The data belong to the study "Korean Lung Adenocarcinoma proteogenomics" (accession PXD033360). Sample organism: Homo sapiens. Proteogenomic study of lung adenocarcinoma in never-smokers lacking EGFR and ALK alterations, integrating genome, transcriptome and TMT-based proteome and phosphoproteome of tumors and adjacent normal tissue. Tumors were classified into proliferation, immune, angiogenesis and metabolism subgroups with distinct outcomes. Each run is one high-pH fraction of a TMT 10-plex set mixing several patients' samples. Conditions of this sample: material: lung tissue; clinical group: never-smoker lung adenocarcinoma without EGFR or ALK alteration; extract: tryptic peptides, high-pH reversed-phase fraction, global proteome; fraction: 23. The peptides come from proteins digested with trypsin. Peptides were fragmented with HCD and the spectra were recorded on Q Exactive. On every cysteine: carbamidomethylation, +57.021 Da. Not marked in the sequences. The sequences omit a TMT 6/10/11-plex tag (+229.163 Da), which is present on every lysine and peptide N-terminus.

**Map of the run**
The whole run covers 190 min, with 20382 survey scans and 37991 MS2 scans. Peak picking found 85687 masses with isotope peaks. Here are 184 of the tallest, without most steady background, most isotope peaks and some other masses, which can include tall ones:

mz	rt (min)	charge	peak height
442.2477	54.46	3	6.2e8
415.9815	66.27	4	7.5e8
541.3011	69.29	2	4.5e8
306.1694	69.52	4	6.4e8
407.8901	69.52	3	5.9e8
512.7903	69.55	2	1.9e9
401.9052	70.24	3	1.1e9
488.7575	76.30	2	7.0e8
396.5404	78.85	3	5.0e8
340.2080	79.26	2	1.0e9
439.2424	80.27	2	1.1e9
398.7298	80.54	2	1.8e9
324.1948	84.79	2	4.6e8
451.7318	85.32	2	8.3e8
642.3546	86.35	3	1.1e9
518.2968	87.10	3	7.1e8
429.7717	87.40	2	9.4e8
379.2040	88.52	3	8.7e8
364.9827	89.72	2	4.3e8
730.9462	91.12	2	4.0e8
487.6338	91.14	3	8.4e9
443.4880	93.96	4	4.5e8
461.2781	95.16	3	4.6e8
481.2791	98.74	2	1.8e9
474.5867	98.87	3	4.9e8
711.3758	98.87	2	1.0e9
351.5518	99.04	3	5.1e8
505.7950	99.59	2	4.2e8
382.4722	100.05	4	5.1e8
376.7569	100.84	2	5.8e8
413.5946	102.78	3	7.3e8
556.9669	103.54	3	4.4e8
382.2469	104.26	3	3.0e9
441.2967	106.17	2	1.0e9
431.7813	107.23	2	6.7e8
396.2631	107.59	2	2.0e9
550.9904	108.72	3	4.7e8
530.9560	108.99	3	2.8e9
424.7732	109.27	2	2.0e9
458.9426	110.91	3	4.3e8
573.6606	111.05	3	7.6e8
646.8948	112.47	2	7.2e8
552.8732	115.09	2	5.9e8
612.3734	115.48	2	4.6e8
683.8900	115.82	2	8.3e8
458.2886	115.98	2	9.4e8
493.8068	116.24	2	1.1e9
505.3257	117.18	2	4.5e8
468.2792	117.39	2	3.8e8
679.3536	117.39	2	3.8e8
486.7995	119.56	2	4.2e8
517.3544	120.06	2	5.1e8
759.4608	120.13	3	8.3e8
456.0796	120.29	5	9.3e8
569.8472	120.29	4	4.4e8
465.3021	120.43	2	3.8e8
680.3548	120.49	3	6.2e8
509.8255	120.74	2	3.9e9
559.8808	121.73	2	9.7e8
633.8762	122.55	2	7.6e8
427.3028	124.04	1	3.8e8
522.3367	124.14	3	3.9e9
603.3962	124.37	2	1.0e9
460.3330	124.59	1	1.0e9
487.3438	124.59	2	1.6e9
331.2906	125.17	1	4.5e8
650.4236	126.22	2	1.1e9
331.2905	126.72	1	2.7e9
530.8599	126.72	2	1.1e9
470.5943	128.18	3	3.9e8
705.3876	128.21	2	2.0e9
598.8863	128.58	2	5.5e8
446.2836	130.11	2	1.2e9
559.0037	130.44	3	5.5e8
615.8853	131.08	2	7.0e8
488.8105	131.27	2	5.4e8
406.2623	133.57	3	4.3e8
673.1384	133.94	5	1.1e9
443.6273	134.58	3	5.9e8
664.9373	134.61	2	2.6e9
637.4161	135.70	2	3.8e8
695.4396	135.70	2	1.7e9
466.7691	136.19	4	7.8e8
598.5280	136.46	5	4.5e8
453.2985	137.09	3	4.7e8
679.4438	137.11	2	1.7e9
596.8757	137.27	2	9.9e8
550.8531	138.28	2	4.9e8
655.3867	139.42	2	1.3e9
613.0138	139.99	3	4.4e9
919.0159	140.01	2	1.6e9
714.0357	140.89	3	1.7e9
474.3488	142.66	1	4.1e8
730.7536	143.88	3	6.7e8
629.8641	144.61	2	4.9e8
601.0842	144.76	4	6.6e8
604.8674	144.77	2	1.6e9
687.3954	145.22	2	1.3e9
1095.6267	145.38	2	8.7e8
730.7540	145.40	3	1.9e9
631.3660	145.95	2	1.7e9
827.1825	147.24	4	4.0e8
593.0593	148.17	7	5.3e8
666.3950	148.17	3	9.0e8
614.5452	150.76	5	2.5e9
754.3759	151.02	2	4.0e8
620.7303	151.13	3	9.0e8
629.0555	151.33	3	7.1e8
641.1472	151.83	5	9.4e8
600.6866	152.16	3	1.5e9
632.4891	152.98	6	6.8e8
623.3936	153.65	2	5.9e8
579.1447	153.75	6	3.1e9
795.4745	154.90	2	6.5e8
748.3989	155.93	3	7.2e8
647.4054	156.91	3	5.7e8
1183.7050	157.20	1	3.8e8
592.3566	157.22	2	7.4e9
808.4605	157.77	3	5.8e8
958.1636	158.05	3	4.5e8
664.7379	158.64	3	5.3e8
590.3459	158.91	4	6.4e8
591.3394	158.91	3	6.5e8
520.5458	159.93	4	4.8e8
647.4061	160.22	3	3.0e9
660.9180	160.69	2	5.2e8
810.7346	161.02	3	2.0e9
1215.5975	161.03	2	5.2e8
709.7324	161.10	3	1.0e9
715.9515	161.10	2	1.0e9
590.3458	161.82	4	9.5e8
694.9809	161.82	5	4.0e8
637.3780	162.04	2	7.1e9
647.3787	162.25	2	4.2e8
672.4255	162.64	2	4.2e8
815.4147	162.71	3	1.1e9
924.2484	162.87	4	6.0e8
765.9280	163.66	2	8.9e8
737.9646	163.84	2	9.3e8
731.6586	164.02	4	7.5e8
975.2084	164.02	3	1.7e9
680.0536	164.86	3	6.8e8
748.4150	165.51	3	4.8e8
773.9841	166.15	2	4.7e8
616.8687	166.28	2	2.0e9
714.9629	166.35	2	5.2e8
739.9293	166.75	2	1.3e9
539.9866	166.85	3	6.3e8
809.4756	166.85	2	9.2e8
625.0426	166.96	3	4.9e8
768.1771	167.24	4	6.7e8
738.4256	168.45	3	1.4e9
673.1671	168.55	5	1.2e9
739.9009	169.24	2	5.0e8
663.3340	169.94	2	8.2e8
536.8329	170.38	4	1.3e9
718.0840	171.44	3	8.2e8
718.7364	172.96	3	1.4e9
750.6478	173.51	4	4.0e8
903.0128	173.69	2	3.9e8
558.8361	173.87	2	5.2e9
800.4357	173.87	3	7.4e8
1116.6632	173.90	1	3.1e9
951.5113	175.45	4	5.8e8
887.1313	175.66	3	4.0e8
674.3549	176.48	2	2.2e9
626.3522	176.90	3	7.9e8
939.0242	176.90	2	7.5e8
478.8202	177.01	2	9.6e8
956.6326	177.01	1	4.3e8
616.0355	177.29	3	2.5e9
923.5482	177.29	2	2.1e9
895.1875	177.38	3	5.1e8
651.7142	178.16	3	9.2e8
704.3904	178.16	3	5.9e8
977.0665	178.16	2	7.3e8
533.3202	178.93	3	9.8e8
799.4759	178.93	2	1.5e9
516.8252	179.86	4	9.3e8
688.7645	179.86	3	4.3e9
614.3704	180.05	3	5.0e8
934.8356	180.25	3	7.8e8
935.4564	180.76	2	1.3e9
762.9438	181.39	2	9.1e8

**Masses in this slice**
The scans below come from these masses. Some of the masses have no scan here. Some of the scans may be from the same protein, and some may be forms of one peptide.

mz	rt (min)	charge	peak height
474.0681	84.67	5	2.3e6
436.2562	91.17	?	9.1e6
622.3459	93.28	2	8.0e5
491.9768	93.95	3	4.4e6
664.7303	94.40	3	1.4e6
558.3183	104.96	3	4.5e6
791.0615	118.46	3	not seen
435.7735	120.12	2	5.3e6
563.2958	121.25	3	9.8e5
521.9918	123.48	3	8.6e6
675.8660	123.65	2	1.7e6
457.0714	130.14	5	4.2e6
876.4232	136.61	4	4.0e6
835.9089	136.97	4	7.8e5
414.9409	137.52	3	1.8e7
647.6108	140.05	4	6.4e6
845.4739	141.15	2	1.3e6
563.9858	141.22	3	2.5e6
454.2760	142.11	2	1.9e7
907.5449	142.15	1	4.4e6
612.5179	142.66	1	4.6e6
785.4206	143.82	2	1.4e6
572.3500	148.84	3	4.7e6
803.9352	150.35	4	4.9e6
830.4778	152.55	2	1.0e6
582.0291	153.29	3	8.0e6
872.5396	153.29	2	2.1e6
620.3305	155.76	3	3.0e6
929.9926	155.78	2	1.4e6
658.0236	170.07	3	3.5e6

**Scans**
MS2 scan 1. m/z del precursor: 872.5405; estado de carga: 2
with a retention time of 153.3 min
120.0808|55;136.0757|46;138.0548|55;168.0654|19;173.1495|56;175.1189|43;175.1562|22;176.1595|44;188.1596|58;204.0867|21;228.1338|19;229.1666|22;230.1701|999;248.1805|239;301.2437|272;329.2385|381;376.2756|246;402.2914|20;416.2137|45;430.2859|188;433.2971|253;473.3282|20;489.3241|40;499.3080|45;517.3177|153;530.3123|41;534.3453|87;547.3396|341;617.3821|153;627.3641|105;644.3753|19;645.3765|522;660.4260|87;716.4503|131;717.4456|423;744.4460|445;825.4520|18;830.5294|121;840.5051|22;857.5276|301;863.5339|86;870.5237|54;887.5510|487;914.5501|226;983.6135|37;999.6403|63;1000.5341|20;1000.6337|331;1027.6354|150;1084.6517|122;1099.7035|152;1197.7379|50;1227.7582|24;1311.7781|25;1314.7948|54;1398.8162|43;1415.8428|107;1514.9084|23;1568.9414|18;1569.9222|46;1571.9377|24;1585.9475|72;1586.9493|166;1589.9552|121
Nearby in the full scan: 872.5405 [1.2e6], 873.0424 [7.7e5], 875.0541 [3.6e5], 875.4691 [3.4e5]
Labelled peaks: 230.1701: tag ion | 645.3765: b4 | 887.5510: y7 | 744.4460: b5 | 717.4456: y5 | 329.2385: b1 | 547.3396: y3 | 1000.6337: y8 | 857.5276: b6 | 301.2437: a1 | 433.2971: y2 | 376.2756: y1 | 914.5501: b7 | 430.2859: b2 | 517.3177: b3 | 617.3821: a4 | 1099.7035: y9 | 1027.6354: b8 | 716.4503: a5 | 1084.6517: b9 | 830.5294: y6 | 1415.8428: y12 | 627.3641: b4-H2O | 660.4260: y4 | 863.5339: p-H2O++ | 999.6403: a8 | 1314.7948: y11 | 870.5237: y7-NH3 | 1197.7379: b10 | 416.2137: internal TSQV | 499.3080: b3-H2O | 1398.8162: y12-NH3 | 530.3123: y3-NH3 | 489.3241: a3 | 983.6135: y8-NH3 | 1311.7781: b11 | 1227.7582: y10 | 840.5051: b6-NH3 | 402.2914: a2 | 228.1338: internal QV
Best candidate: VTSQVLGLGINGK (confidence 99%)

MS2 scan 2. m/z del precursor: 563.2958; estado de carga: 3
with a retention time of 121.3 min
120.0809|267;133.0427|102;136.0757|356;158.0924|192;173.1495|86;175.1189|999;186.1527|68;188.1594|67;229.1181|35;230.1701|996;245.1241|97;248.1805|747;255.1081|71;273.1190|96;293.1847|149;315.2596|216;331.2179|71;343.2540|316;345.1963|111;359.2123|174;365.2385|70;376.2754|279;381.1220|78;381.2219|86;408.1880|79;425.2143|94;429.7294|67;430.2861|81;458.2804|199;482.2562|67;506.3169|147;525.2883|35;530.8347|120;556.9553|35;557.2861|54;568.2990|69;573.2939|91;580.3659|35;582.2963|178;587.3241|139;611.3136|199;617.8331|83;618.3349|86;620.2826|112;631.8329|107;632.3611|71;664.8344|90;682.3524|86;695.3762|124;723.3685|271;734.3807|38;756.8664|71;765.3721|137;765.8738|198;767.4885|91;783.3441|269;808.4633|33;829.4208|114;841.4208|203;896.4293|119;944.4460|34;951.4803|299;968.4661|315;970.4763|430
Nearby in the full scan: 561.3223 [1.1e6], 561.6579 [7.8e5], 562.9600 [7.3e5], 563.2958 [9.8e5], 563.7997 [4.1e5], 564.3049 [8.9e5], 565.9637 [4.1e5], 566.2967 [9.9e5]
Labelled peaks: 175.1189: y1 | 230.1701: tag ion | 136.0757: immonium Y | 120.0809: immonium F | 841.4208: b5-NH3 | 611.3136: y5 | 458.2804: b2 | 158.0924: y1-NH3 | 582.2963: b8++ | 359.2123: b1 | 587.3241: b3 | 829.4208: y7 | 631.8329: b9++ | 245.1241: y2-NH3 | 425.2143: y3 | 573.2939: b8-H2O++ | 664.8344: y11++ | 682.3524: y6 | 430.2861: a2 | 408.1880: y3-NH3 | 331.2179: a1 | 429.7294: b5++ | 557.2861: p-NH3+++ | 556.9553: p-H2O+++ | 944.4460: y8
Best candidate: EVERDFASVYSR with an M+1 precursor (confidence 99%)

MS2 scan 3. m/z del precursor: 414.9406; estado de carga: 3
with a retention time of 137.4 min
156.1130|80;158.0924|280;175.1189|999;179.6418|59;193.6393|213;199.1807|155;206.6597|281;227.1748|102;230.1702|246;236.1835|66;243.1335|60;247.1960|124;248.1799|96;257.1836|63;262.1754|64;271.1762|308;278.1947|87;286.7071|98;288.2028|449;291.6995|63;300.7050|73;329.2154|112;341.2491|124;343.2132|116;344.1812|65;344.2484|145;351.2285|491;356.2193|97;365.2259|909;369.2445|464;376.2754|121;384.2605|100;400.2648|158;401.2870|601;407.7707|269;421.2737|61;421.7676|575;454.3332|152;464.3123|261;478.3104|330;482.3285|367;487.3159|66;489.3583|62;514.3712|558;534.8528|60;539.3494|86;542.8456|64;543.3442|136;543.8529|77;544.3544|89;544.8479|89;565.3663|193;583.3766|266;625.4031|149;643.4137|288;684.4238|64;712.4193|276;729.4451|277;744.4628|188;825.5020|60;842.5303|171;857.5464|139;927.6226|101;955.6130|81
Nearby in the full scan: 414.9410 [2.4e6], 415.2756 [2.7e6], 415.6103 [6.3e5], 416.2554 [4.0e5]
Labelled peaks: 175.1189: y1 | 365.2259: b4++ | 401.2870: y3 | 421.7676: b5++ | 514.3712: y4 | 288.2028: y2 | 482.3285: b2-NH3 | 478.3104: b6++ | 271.1762: y2-NH3 | 643.4137: y5 | 158.0924: y1-NH3 | 729.4451: b4 | 712.4193: b4-NH3 | 583.3766: b3-NH3 | 230.1702: tag ion | 193.6393: b1++ | 744.4628: y6 | 842.5303: b5 | 199.1807: internal LL-CO | 625.4031: y5-H2O | 857.5464: y7 | 227.1748: internal LL | 927.6226: a6 | 384.2605: y3-NH3 | 356.2193: b4-H2O++ | 955.6130: b6 | 300.7050: b3++ | 344.1812: internal LTE | 291.6995: b3-H2O++ | 825.5020: b5-NH3 | 534.8528: b7++ | 243.1335: internal EL
Best candidate: RLTELLLR (confidence 99%)

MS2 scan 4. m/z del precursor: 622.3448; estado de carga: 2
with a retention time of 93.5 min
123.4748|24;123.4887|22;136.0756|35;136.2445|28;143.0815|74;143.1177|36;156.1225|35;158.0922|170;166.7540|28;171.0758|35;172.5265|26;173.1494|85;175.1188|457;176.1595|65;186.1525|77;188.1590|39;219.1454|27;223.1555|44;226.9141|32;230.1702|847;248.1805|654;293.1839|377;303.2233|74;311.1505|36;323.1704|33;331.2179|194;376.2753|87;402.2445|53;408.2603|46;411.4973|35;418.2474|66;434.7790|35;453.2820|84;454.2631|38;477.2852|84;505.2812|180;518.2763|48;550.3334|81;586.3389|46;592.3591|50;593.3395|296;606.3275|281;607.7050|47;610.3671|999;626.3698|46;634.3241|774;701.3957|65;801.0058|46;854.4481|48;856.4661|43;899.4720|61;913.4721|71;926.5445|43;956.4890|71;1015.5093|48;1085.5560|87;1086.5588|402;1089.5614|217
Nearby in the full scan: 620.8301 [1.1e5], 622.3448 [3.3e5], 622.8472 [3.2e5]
Labelled peaks: 610.3671: y6 | 230.1702: tag ion | 634.3241: b4 | 175.1188: y1 | 593.3395: y6-NH3 | 606.3275: a4 | 331.2179: b1 | 505.2812: b3 | 158.0922: y1-NH3 | 477.2852: a3 | 303.2233: a1 | 913.4721: y9 | 956.4890: b8 | 418.2474: b2 | 899.4720: b7 | 323.1704: internal PPAG
Best candidate: TSSEPPAGLR (confidence 99%)

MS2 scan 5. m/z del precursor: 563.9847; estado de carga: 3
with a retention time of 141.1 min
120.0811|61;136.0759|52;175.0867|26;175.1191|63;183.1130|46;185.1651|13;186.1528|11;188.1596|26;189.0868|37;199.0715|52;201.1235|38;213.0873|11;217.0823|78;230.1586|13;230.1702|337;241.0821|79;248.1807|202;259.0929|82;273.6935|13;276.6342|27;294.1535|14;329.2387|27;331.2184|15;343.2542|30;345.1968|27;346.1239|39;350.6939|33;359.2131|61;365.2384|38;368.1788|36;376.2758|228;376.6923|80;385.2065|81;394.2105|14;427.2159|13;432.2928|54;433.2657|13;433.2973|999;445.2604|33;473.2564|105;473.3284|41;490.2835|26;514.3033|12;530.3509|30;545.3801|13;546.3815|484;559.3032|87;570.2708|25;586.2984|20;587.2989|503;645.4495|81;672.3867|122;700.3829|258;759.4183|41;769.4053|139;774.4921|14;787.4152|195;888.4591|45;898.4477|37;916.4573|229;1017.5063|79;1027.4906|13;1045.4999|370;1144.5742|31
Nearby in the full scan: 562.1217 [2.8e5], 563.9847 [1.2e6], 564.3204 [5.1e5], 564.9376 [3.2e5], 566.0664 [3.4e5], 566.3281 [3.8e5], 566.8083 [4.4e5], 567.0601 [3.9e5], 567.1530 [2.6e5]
Labelled peaks: 433.2973: y2 | 587.2989: b3 | 546.3815: y3 | 1045.4999: b7 | 230.1702: tag ion | 700.3829: b4 | 916.4573: b6 | 376.2758: y1 | 787.4152: b5 | 769.4053: b5-H2O | 672.3867: a4 | 473.2564: b2 | 559.3032: a3 | 259.0929: internal EE | 645.4495: y4 | 241.0821: internal EE-H2O | 1017.5063: a7 | 217.0823: internal SE | 359.2131: b1 | 199.0715: internal SE-H2O | 183.1130: internal LS-H2O | 888.4591: a6 | 759.4183: a5 | 346.1239: internal SEE | 201.1235: internal LS | 898.4477: b6-H2O | 189.0868: internal SE-CO | 445.2604: a2 | 1144.5742: b8 | 570.2708: b3-NH3 | 331.2184: a1 | 774.4921: y5 | 1027.4906: b7-H2O | 273.6935: y3++
Best candidate: ENNLSEEVLGK (confidence 99%)

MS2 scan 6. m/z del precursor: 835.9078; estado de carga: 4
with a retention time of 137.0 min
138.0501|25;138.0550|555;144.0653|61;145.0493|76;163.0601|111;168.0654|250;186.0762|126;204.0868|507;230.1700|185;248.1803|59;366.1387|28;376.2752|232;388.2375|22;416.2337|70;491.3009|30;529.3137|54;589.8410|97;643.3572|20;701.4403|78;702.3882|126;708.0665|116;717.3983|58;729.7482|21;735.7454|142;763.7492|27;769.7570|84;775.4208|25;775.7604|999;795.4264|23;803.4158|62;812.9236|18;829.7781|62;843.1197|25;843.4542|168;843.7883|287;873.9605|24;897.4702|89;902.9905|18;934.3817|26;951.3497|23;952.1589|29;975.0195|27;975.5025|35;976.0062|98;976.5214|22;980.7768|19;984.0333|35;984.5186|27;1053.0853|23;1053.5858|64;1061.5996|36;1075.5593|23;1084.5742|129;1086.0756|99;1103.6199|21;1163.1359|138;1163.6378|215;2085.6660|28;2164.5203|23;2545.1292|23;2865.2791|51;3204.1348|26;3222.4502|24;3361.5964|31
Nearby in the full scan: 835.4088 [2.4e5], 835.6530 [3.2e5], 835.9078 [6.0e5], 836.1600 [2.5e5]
Labelled peaks: 775.7604: Y1+++ | 138.0550: oxonium HexNAc fragment | 204.0868: oxonium HexNAc | 843.7883: Y2+++ isotope | 168.0654: oxonium HexNAc-2H2O | 376.2752: y1 | 1163.6378: Y1++ isotope | 230.1700: tag ion | 843.4542: Y2+++ | 1163.1359: Y1++ | 186.0762: oxonium HexNAc-H2O | 702.3882: b11-H2O++ | 708.0665: Y0+++ | 589.8410: y8++ | 897.4702: Y3+++ | 701.4403: y4 | 416.2337: b2 | 144.0653: oxonium HexNAc fragment | 529.3137: b3 | 1061.5996: Y0++ | 491.3009: y2 | 366.1387: oxonium HexHexNAc | 873.9605: b14++ | 388.2375: a2 | 643.3572: b4
Best candidate: GELN(HexNAc2Hex5)TSIFSSRPIDK with an M+2 precursor (confidence 90%)

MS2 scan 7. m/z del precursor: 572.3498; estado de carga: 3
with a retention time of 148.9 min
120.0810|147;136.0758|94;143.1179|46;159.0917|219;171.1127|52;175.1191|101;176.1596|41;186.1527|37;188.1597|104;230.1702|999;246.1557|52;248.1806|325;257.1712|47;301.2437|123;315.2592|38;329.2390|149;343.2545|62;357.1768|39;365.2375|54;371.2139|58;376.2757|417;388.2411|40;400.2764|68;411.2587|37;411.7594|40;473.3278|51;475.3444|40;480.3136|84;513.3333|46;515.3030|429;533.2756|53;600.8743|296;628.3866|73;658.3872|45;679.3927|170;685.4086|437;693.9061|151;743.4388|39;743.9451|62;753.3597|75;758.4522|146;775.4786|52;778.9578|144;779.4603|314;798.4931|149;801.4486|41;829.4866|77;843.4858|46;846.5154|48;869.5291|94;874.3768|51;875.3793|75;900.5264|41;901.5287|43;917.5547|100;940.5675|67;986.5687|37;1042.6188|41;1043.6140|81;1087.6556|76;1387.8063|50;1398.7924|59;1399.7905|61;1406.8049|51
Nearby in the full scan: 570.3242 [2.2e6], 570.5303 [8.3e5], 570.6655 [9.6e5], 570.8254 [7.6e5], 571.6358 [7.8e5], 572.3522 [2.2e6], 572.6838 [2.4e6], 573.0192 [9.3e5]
Labelled peaks: 230.1702: tag ion | 685.4086: b5 | 515.3030: b3 | 376.2757: y1 | 600.8743: y9++ | 159.0917: immonium W | 693.9061: y11++ | 798.4931: b6 | 329.2390: b1 | 758.4522: y4-NH3 | 301.2437: a1 | 917.5547: y6 | 869.5291: b7 | 829.4866: y5-NH3 | 1087.6556: y8 | 628.3866: b4 | 400.2764: b2 | 940.5675: b8 | 775.4786: y4 | 171.1127: internal IG | 846.5154: y5 | 143.1179: internal IG-CO | 658.3872: y10++ | 901.5287: y6-NH3 isotope | 900.5264: y6-NH3 | 388.2411: y4++ | 357.1768: internal ADIG
Best candidate: VADIGLAAWGRK (confidence 99%)

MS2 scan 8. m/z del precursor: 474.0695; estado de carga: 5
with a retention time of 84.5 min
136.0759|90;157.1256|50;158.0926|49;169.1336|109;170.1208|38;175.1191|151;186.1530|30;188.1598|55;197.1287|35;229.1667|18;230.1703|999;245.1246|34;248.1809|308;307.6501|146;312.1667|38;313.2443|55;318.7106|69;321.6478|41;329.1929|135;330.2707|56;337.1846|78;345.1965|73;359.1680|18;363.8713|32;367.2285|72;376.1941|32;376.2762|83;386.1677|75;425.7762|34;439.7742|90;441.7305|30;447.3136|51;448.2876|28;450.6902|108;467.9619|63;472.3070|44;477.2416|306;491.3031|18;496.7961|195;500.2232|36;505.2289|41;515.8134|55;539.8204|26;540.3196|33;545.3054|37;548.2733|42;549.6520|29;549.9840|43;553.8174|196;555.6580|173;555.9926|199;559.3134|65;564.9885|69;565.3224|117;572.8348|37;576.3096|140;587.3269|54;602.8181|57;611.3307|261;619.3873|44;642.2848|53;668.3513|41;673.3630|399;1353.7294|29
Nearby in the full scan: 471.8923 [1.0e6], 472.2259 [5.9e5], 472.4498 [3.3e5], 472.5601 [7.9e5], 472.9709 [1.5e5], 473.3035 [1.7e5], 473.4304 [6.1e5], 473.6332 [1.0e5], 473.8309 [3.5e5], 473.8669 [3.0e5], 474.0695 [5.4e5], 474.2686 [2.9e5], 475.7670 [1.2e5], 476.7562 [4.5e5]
Labelled peaks: 230.1703: tag ion | 673.3630: y6 | 477.2416: y4 | 611.3307: b8++ | 553.8174: b7++ | 496.7961: b6++ | 175.1191: y1 | 576.3096: y5 | 565.3224: b10+++ isotope | 439.7742: b5++ | 337.1846: y6++ | 367.2285: b1 | 564.9885: b10+++ | 318.7106: b3++ | 602.8181: b8-NH3++ | 515.8134: y7++ | 158.0926: y1-NH3 | 619.3873: b3-NH3 | 668.3513: b9++ | 545.3054: b7-NH3++ | 572.8348: y8++ | 245.1246: y2-NH3 | 376.1941: y3 | 359.1680: y3-NH3
Best candidate: HIRLENNDNKPVTNSR with an M+1 precursor (confidence 99%)

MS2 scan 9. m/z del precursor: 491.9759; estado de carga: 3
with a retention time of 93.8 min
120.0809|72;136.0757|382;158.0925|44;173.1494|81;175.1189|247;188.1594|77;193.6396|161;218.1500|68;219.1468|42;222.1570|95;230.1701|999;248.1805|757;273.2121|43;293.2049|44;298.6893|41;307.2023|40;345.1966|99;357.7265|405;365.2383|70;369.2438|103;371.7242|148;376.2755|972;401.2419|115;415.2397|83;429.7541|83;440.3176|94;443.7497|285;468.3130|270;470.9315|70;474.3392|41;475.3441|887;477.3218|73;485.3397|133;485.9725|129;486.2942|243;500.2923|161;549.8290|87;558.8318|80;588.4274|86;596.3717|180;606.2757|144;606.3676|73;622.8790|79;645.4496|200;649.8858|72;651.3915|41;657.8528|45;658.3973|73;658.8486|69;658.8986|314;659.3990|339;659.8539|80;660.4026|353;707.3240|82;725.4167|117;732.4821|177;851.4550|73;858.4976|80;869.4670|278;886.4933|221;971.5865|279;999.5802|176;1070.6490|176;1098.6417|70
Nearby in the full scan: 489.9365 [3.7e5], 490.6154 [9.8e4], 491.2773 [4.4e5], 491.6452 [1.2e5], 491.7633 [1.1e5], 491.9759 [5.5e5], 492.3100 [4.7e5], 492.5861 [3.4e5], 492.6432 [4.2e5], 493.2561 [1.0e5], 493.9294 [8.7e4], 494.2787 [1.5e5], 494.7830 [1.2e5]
Labelled peaks: 230.1701: tag ion | 376.2755: y1 | 475.3441: y2 | 443.7497: b6++ | 971.5865: a7 | 869.4670: b6-NH3 | 468.3130: b2-NH3 | 886.4933: b6 | 645.4496: y4 | 596.3717: b3-NH3 | 732.4821: y5 | 1070.6490: y8-H2O | 999.5802: b7 | 500.2923: b7++ | 193.6396: b1++ | 371.7242: b4++ | 485.3397: b2 | 485.9725: p-H2O+++ | 725.4167: b4-NH3 | 549.8290: b8++ | 588.4274: y3 | 415.2397: b5++ | 858.4976: a6 | 1098.6417: b8 | 298.6893: b3-NH3++ | 307.2023: b3++
Best candidate: RVQESGIVK (confidence 99%)

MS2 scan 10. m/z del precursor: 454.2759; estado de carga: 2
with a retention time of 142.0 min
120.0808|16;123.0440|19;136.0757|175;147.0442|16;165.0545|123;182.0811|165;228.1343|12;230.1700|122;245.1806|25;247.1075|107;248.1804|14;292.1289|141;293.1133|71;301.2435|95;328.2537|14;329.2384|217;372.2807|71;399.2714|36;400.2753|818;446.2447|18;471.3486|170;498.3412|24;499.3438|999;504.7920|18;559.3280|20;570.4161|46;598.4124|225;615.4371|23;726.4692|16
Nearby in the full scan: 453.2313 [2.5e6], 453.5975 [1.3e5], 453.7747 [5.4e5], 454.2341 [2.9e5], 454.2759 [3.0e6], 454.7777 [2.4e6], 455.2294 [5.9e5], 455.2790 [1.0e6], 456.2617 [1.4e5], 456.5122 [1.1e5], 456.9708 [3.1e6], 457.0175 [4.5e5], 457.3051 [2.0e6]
Labelled peaks: 499.3438: b3 | 400.2753: b2 | 598.4124: b4 | 329.2384: b1 | 136.0757: immonium Y | 471.3486: a3 | 182.0811: y1 | 292.1289: y3-H2O | 230.1700: tag ion | 301.2435: a1 | 372.2807: a2 | 570.4161: a4 | 726.4692: b6 | 228.1343: internal VAG
Best candidate: VAVVAGY (confidence 95%)

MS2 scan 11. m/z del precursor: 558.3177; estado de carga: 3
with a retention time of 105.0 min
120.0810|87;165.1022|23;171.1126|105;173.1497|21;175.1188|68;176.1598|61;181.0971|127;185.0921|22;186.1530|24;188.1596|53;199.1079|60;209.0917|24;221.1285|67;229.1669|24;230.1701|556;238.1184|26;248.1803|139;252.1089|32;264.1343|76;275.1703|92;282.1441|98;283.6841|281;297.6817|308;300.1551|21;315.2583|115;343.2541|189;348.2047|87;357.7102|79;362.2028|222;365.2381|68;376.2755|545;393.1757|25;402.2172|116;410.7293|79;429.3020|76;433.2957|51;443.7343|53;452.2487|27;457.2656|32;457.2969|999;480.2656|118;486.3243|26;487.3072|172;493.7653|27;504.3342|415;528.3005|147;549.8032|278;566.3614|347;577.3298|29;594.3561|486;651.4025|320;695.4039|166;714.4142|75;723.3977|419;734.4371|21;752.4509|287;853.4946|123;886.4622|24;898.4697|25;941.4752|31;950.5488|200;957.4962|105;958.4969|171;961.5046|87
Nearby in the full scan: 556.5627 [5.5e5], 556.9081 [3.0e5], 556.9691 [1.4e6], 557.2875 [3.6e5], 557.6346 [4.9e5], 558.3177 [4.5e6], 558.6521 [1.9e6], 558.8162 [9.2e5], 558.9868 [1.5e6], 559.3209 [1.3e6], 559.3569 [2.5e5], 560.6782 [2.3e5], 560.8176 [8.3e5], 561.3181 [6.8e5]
Labelled peaks: 457.2969: b2 | 230.1701: tag ion | 376.2755: y1 | 594.3561: b3 | 723.3977: b4 | 504.3342: y2 | 566.3614: a3 | 651.4025: y3 | 297.6817: b3++ | 752.4509: y4 | 362.2028: b4++ | 950.5488: y6 | 343.2541: b1 | 487.3072: y2-NH3 | 695.4039: a4 | 181.0971: internal PT-H2O | 853.4946: y5 | 402.2172: b5-NH3++ | 315.2583: a1 | 171.1126: internal PT-CO | 282.1441: internal PTT-H2O | 120.0810: immonium F | 410.7293: b5++ | 429.3020: a2 | 199.1079: internal PT | 252.1089: internal NH | 577.3298: b3-NH3 | 452.2487: b6-H2O++ | 486.3243: y2-H2O | 734.4371: y4-H2O | 300.1551: internal PTT
Best candidate: INHEPTTFQK (confidence 99%)

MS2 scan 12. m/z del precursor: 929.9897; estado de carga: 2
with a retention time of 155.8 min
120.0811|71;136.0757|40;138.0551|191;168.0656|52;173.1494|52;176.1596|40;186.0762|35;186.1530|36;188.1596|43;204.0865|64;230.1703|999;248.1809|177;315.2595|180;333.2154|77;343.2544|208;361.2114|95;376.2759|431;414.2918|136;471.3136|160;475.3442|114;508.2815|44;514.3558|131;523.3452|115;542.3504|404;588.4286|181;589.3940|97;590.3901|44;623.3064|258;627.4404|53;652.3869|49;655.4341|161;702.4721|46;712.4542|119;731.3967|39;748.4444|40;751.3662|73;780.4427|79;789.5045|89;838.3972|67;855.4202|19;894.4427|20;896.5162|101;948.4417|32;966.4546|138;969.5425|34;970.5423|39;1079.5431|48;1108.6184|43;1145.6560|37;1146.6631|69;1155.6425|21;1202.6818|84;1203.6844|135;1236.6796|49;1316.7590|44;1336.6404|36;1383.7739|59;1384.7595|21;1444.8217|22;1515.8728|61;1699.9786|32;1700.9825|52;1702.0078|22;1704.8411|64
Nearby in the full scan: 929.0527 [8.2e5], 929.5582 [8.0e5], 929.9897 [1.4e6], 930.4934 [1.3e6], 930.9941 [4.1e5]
Labelled peaks: 230.1703: tag ion | 376.2759: y1 | 623.3064: b3 | 966.4546: b6 | 523.3452: y2 | 361.2114: b1 | 780.4427: y4 | 333.2154: a1 | 751.3662: b4 | 120.0811: immonium F | 838.3972: b5 | 652.3869: y3 | 1236.6796: y8 | 1079.5431: b7 | 508.2815: b2 | 1108.6184: y7 | 1336.6404: b9 | 948.4417: b6-H2O
Best candidate: MFDQSQIQEFK (confidence 99%)

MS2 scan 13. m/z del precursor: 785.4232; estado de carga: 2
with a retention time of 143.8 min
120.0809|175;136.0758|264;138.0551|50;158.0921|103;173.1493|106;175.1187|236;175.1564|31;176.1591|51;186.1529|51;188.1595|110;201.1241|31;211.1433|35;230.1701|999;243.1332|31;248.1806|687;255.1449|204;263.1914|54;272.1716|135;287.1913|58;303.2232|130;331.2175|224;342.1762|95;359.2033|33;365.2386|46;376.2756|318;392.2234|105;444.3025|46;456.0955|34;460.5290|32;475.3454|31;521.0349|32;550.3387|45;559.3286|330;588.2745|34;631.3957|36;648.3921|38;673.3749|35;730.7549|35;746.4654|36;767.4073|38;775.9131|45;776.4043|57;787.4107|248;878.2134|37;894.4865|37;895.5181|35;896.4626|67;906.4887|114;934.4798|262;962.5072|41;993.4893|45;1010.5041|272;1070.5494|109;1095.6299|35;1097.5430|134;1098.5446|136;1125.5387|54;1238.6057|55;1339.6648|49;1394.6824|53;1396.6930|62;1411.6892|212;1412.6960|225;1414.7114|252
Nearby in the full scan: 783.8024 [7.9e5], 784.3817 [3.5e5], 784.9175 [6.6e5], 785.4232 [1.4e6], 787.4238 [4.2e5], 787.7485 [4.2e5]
Labelled peaks: 230.1701: tag ion | 559.3286: b3 | 1010.5041: y9 | 136.0758: immonium Y | 934.4798: b7 | 787.4107: b6 | 175.1187: y1 | 331.2175: b1 | 255.1449: y2-NH3 | 120.0809: immonium F | 1098.5446: b8 isotope | 272.1716: y2 | 1097.5430: b8 | 303.2232: a1 | 906.4887: a7 | 158.0921: y1-NH3 | 342.1762: y3-NH3 | 896.4626: y8 | 776.4043: p-NH3++ | 1238.6057: y11 | 1125.5387: y10 | 444.3025: b2 | 993.4893: y9-NH3 | 775.9131: p-H2O++ | 673.3749: b4 | 359.2033: y3 | 201.1241: internal IS
Best candidate: TLDNGGFYISPR with an M+1 precursor (confidence 90%)

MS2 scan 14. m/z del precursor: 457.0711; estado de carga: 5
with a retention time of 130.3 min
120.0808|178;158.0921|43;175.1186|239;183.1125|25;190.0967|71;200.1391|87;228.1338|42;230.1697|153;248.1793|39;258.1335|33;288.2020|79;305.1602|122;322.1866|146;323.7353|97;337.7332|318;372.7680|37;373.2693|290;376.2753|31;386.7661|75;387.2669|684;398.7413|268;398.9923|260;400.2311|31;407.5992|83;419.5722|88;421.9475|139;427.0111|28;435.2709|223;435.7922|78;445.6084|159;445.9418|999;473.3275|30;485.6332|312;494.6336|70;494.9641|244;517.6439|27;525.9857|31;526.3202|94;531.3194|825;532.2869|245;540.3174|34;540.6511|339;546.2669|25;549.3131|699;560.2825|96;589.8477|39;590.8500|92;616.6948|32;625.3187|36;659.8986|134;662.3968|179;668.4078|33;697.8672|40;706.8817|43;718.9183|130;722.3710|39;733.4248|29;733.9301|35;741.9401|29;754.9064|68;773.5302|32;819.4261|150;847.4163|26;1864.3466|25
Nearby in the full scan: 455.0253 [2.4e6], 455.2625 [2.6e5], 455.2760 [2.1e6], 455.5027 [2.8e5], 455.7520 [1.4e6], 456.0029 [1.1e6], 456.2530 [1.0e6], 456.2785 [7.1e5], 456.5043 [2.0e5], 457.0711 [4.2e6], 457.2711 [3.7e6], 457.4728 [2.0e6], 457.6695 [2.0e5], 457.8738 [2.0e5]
Labelled peaks: 445.9418: b8+++ | 549.3131: y4 | 387.2669: b3++ | 540.6511: b10+++ | 337.7332: b2++ | 532.2869: y4-NH3 | 494.9641: b9+++ | 175.1186: y1 | 435.2709: y3 | 662.3968: y5 | 120.0808: immonium F | 230.1697: tag ion | 322.1866: y2 | 659.8986: b8-NH3++ | 305.1602: y2-NH3 | 200.1391: internal IN-CO | 407.5992: b7+++ | 435.7922: b4++ | 754.9064: y12++ | 158.0921: y1-NH3 | 228.1338: internal IN | 697.8672: y11-NH3++ | 733.9301: b9-NH3++ isotope | 668.4078: b8++ | 773.5302: b3 | 400.2311: y6++ | 733.4248: b9-NH3++ | 741.9401: b9++
Best candidate: SKVPPPRDFHINLFR (confidence 99%)

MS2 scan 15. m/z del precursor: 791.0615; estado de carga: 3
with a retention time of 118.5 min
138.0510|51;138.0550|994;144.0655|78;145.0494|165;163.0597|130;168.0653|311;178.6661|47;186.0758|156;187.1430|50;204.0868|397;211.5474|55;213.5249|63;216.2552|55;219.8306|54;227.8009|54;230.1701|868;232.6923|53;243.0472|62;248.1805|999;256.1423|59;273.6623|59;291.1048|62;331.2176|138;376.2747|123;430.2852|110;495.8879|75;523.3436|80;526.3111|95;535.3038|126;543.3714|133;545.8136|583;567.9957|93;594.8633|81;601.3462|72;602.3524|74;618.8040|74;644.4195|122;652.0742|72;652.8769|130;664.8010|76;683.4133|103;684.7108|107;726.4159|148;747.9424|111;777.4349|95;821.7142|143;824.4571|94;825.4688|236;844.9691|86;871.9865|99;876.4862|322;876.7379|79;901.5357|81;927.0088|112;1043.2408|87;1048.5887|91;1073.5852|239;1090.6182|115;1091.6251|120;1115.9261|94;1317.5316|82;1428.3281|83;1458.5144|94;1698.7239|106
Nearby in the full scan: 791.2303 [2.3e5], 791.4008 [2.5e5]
Labelled peaks: nothing assigned
Best candidate: no peptide assigned

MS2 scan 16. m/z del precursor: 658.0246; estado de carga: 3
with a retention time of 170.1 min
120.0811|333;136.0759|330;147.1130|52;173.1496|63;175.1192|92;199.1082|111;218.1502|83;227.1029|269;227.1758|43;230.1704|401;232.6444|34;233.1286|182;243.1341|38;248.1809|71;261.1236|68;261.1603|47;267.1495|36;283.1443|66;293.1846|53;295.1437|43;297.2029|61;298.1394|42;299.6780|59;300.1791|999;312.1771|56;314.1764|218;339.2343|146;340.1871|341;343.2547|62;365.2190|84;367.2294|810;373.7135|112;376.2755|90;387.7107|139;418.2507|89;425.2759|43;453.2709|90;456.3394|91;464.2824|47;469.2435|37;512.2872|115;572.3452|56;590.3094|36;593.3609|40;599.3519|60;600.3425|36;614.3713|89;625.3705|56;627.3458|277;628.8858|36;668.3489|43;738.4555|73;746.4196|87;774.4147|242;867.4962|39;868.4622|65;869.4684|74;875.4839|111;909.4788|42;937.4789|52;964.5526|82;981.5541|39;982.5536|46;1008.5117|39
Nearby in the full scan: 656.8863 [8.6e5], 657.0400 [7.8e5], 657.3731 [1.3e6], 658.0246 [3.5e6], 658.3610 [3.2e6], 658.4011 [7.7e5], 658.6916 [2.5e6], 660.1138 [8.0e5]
Labelled peaks: nothing assigned
Best candidate: unknown

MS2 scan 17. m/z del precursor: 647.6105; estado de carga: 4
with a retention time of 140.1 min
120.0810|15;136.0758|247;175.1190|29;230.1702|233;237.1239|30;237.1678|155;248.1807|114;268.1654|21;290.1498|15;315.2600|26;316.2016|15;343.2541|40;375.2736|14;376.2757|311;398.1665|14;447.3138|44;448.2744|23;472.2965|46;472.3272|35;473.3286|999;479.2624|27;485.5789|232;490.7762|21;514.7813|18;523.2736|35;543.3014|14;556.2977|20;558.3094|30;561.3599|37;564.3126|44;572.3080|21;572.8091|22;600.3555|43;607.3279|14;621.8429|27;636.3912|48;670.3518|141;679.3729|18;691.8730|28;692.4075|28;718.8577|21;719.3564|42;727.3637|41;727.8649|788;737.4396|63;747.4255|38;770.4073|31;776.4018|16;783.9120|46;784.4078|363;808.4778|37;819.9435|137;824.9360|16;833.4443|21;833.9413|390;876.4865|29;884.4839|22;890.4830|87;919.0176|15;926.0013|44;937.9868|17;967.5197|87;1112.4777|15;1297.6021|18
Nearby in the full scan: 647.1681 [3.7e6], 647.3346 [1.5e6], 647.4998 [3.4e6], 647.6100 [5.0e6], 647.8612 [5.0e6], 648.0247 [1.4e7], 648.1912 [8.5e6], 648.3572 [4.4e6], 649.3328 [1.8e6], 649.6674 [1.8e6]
Labelled peaks: 473.3286: y2 | 727.8649: b10++ | 833.9413: b12++ | 784.4078: b11++ | 376.2757: y1 | 136.0758: immonium Y | 230.1702: tag ion | 485.5789: b10+++ | 237.1678: y2++ | 670.3518: b9++ | 967.5197: b15-H2O++ | 890.4830: b13++ | 737.4396: y4 | 636.3912: y3 | 472.2965: b2 | 564.3126: b7++ | 926.0013: b14++ | 600.3555: b3 | 719.3564: b10-NH3++ | 343.2541: b1 | 747.4255: b4 | 808.4778: y5 | 523.2736: b11+++ | 315.2600: a1 | 884.4839: b5 | 718.8577: b10-H2O++ | 556.2977: b12+++ | 824.9360: b12-H2O++ | 120.0810: immonium F
Best candidate: IEQFHSRPDDIVIATYPK (confidence 99%)

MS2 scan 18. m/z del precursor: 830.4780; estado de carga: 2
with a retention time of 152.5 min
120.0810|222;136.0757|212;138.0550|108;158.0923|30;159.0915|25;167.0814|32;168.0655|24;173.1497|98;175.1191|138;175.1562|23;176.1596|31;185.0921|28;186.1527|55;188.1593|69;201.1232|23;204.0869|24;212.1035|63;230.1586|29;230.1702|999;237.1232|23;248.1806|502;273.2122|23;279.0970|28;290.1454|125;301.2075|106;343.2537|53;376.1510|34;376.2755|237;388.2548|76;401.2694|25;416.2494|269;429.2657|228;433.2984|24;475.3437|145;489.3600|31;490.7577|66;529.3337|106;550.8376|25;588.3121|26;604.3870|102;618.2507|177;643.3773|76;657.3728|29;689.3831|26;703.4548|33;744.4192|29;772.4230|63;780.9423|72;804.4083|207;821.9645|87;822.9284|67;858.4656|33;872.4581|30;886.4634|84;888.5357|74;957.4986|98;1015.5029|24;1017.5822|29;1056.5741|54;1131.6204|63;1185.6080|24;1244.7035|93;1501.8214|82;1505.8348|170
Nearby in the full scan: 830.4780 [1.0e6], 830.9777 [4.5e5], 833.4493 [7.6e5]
Labelled peaks: 230.1702: tag ion | 416.2494: b1 | 475.3437: y2 | 529.3337: b2 | 604.3870: y3 | 957.4986: b6 | 1244.7035: y9 | 821.9645: p-NH3++ | 886.4634: b5 | 388.2548: a1 | 643.3773: b3 | 888.5357: y6 | 1131.6204: y8 | 772.4230: b4 | 1056.5741: b7 | 703.4548: y4 | 858.4656: a5 | 1017.5822: y7 | 744.4192: a4 | 159.0915: immonium W | 1185.6080: b8
Best candidate: WLNENAVEKV (confidence 99%)

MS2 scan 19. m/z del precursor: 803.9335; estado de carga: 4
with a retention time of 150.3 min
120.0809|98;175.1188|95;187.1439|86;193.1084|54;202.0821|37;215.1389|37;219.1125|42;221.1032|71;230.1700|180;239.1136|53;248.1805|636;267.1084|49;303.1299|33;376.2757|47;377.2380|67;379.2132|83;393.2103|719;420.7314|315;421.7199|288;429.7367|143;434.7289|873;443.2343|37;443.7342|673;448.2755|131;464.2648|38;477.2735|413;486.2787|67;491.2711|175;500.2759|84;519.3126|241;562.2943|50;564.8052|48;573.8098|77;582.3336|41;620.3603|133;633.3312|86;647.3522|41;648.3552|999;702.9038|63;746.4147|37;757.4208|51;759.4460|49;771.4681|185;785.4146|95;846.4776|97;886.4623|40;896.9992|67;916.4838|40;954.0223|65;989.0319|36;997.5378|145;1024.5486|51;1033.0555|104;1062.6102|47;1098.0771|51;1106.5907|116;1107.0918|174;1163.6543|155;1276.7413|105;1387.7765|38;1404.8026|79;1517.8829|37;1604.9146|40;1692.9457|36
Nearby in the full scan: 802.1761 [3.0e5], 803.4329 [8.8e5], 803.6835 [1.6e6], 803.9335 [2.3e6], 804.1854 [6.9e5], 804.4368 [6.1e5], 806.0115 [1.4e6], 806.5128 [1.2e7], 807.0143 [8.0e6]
Labelled peaks: nothing assigned
Best candidate: no confident match

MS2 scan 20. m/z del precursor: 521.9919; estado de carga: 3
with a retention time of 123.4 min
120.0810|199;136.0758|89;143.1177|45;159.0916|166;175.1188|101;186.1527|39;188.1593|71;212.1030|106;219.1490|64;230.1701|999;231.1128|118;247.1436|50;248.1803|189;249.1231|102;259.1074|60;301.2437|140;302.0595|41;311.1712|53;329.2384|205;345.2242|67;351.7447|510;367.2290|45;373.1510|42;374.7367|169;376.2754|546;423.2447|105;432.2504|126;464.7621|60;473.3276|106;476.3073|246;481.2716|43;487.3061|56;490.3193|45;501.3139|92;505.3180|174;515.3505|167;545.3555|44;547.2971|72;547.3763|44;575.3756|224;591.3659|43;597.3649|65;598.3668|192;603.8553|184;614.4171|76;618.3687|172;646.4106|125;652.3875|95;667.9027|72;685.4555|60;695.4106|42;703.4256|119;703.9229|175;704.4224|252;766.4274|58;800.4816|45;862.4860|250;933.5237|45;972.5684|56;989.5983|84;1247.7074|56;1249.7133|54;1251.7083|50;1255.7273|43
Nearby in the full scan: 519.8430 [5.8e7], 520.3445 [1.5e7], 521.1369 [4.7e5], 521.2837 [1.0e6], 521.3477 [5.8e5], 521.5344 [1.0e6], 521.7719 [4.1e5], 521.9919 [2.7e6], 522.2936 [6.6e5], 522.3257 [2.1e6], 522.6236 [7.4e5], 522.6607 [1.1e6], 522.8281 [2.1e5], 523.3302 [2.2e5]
Labelled peaks: 230.1701: tag ion | 376.2754: y1 | 351.7447: y4++ | 862.4860: b6 | 476.3073: b2 | 575.3756: b3 | 329.2384: b1 | 120.0810: immonium F | 618.3687: y9++ | 515.3505: y2-NH3 | 301.2437: a1 | 646.4106: b4 | 989.5983: y7 | 614.4171: y3-NH3 | 685.4555: y4-NH3 | 972.5684: y7-NH3 | 933.5237: b7 | 800.4816: y5-NH3 | 547.3763: a3
Best candidate: VFVATDAVRK (confidence 99%)

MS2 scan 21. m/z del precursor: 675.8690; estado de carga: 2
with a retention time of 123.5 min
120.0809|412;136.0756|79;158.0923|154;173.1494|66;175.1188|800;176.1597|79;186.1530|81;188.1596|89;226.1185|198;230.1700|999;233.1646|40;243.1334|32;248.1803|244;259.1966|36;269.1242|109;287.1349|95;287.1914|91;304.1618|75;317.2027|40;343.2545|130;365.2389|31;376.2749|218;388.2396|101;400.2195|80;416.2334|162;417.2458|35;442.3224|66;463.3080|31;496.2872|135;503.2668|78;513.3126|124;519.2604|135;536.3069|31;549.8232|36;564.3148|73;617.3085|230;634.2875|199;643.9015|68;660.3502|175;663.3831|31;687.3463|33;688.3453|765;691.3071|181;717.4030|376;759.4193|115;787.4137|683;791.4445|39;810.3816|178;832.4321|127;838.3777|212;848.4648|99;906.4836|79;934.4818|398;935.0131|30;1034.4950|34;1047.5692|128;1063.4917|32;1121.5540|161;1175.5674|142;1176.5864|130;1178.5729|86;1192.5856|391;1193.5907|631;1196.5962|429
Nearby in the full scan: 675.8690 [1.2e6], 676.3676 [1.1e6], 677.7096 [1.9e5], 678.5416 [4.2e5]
Labelled peaks: 230.1700: tag ion | 175.1188: y1 | 688.3453: b6 | 787.4137: b7 | 120.0809: immonium F | 934.4818: b8 | 617.3085: b5 | 660.3502: a6 | 416.2334: b2 | 158.0923: y1-NH3 | 1047.5692: b9 | 759.4193: a7 | 388.2396: a2 | 848.4648: y8 | 287.1349: y2-NH3 | 287.1914: b1 | 400.2195: y3-NH3 | 906.4836: a8 | 503.2668: b3 | 304.1618: y2 | 564.3148: y4 | 791.4445: y7 | 259.1966: a1 | 417.2458: y3 | 243.1334: internal LE | 663.3831: y5
Best candidate: GESGGAVFLER (confidence 90%)

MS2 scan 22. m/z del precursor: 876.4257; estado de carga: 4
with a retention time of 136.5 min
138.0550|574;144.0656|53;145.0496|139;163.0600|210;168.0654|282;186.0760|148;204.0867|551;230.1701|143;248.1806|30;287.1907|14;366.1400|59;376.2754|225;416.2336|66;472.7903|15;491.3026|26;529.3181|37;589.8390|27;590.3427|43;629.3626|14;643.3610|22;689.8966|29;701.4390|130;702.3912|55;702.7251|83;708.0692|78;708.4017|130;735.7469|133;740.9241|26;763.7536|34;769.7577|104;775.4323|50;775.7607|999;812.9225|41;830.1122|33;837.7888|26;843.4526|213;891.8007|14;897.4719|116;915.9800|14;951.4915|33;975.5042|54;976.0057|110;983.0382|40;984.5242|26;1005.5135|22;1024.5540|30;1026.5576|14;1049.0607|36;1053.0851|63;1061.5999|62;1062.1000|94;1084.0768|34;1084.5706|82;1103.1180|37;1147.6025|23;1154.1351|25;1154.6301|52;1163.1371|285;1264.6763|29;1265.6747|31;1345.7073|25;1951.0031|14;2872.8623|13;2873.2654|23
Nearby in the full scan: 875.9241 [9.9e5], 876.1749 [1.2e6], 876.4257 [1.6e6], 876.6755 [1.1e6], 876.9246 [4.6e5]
Labelled peaks: 775.7607: Y1+++ | 138.0550: oxonium HexNAc fragment | 204.0867: oxonium HexNAc | 1163.1371: Y1++ | 168.0654: oxonium HexNAc-2H2O | 376.2754: y1 | 843.4526: Y2+++ | 186.0760: oxonium HexNAc-H2O | 230.1701: tag ion | 701.4390: y4 | 708.4017: Y0+++ isotope | 897.4719: Y3+++ | 1062.1000: Y0++ isotope | 708.0692: Y0+++ | 416.2336: b2 | 1061.5999: Y0++ | 366.1400: oxonium HexHexNAc | 144.0656: oxonium HexNAc fragment | 590.3427: y8++ isotope | 529.3181: b3 | 951.4915: Y4+++ | 1264.6763: Y2++ | 689.8966: y10++ | 589.8390: y8++ | 491.3026: y2 | 1345.7073: Y3++ | 643.3610: b4 | 1005.5135: Y5+++ | 472.7903: y6++ | 287.1907: b1
Best candidate: GELN(HexNAc2Hex6)TSIFSSRPIDK with an M+2 precursor (confidence 90%)

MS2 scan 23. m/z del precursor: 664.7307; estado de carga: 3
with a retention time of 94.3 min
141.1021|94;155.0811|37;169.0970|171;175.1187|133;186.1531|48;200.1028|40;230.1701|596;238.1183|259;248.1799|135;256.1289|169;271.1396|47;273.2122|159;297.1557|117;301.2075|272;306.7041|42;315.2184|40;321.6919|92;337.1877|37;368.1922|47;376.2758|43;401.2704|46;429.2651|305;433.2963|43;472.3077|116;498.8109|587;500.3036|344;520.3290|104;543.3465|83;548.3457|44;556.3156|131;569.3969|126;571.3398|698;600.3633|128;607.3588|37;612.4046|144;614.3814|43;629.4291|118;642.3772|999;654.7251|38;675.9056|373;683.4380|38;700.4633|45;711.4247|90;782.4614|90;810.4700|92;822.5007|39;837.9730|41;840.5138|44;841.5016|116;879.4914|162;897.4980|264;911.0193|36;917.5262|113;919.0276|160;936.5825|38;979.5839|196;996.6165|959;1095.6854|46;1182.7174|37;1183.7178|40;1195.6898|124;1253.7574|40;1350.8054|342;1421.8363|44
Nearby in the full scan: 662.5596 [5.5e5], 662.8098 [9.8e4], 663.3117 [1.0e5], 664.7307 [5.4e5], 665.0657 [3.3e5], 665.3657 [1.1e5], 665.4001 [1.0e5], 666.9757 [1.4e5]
Labelled peaks: 642.3772: b5 | 996.6165: y7 | 571.3398: b4 | 230.1701: tag ion | 498.8109: y7++ | 675.9056: y11++ | 500.3036: b3 | 1350.8054: y11 | 429.2651: b2 | 301.2075: b1 | 897.4980: b8 | 238.1183: internal PAS-H2O | 979.5839: y7-NH3 | 169.0970: internal AP | 256.1289: internal PAS | 879.4914: b8-H2O | 273.2122: a1 | 612.4046: y3-NH3 | 175.1187: y1 | 629.4291: y3 | 297.1557: internal PAQ | 472.3077: a3 | 141.1021: internal AP-CO | 810.4700: b7 | 711.4247: y12++ | 782.4614: y14++ | 543.3465: a4 | 271.1396: internal QAA | 368.1922: internal PAQA | 401.2704: a2 | 1095.6854: y8 | 700.4633: y4 | 548.3457: y8++ | 1421.8363: y12 | 614.3814: a5 | 306.7041: y3-NH3++ | 837.9730: y15-NH3++ | 1183.7178: y9 isotope | 315.2184: y3++ | 200.1028: internal QA | 1253.7574: y10 | 822.5007: internal PAQAPK | 683.4380: y4-NH3 | 1182.7174: y9
Best candidate: AQAAAPASVPAQAPKR (confidence 99%)

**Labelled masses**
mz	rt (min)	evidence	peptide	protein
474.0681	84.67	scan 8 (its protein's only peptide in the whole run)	HIRLENNDNKPVTNSR with an M+1 precursor	YTHDF1 (or a close relative) (rests on one peptide)
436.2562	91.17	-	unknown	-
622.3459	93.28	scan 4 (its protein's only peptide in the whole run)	TSSEPPAGLR	BORCS6 (rests on one peptide)
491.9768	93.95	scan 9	RVQESGIVK	DENND3
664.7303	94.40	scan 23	AQAAAPASVPAQAPKR	RPL29
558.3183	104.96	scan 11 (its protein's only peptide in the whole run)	INHEPTTFQK	LIPH (rests on one peptide)
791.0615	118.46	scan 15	unknown	-
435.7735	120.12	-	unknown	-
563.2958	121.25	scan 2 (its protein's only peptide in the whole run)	EVERDFASVYSR with an M+1 precursor	SGSM3 (rests on one peptide)
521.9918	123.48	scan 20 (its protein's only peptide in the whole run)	VFVATDAVRK	POFUT2 (rests on one peptide)
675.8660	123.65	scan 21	GESGGAVFLER	C2
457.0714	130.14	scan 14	SKVPPPRDFHINLFR	C2
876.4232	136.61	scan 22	GELN(HexNAc2Hex6)TSIFSSRPIDK with an M+2 precursor	PCYOX1
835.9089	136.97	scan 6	GELN(HexNAc2Hex5)TSIFSSRPIDK with an M+2 precursor	PCYOX1
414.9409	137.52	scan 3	RLTELLLR	FDXR
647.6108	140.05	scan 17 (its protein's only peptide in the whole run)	IEQFHSRPDDIVIATYPK	SULT1B1 (rests on one peptide)
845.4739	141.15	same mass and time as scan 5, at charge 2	ENNLSEEVLGK	DLGAP4
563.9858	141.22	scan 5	ENNLSEEVLGK	DLGAP4
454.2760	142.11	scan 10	VAVVAGY	AHCY
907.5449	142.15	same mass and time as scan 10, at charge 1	VAVVAGY	AHCY
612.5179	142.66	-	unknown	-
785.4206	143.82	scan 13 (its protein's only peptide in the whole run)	TLDNGGFYISPR with an M+1 precursor	HCK (rests on one peptide)
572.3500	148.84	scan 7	VADIGLAAWGRK	AHCY
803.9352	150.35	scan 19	unknown	-
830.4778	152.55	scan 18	WLNENAVEKV	AHCY
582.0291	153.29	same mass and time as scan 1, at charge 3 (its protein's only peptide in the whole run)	VTSQVLGLGINGK	MAPKAPK2 (rests on one peptide)
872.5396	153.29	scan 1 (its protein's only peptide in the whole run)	VTSQVLGLGINGK	MAPKAPK2 (rests on one peptide)
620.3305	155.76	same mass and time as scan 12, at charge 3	MFDQSQIQEFK	MYL9 (or a close relative)
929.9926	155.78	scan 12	MFDQSQIQEFK	MYL9 (or a close relative)
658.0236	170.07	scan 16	unknown	-

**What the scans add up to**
- Scans 7, 10 and 18: 3 peptides of Adenosylhomocysteinase (AHCY, P23526). These scans cover residues 9-20, 215-221 and 310-319 of its 432 residues.
- Scans 14 and 21: 2 peptides of Complement C2 (C2, P06681). These scans cover residues 677-687 and 720-734 of its 752 residues.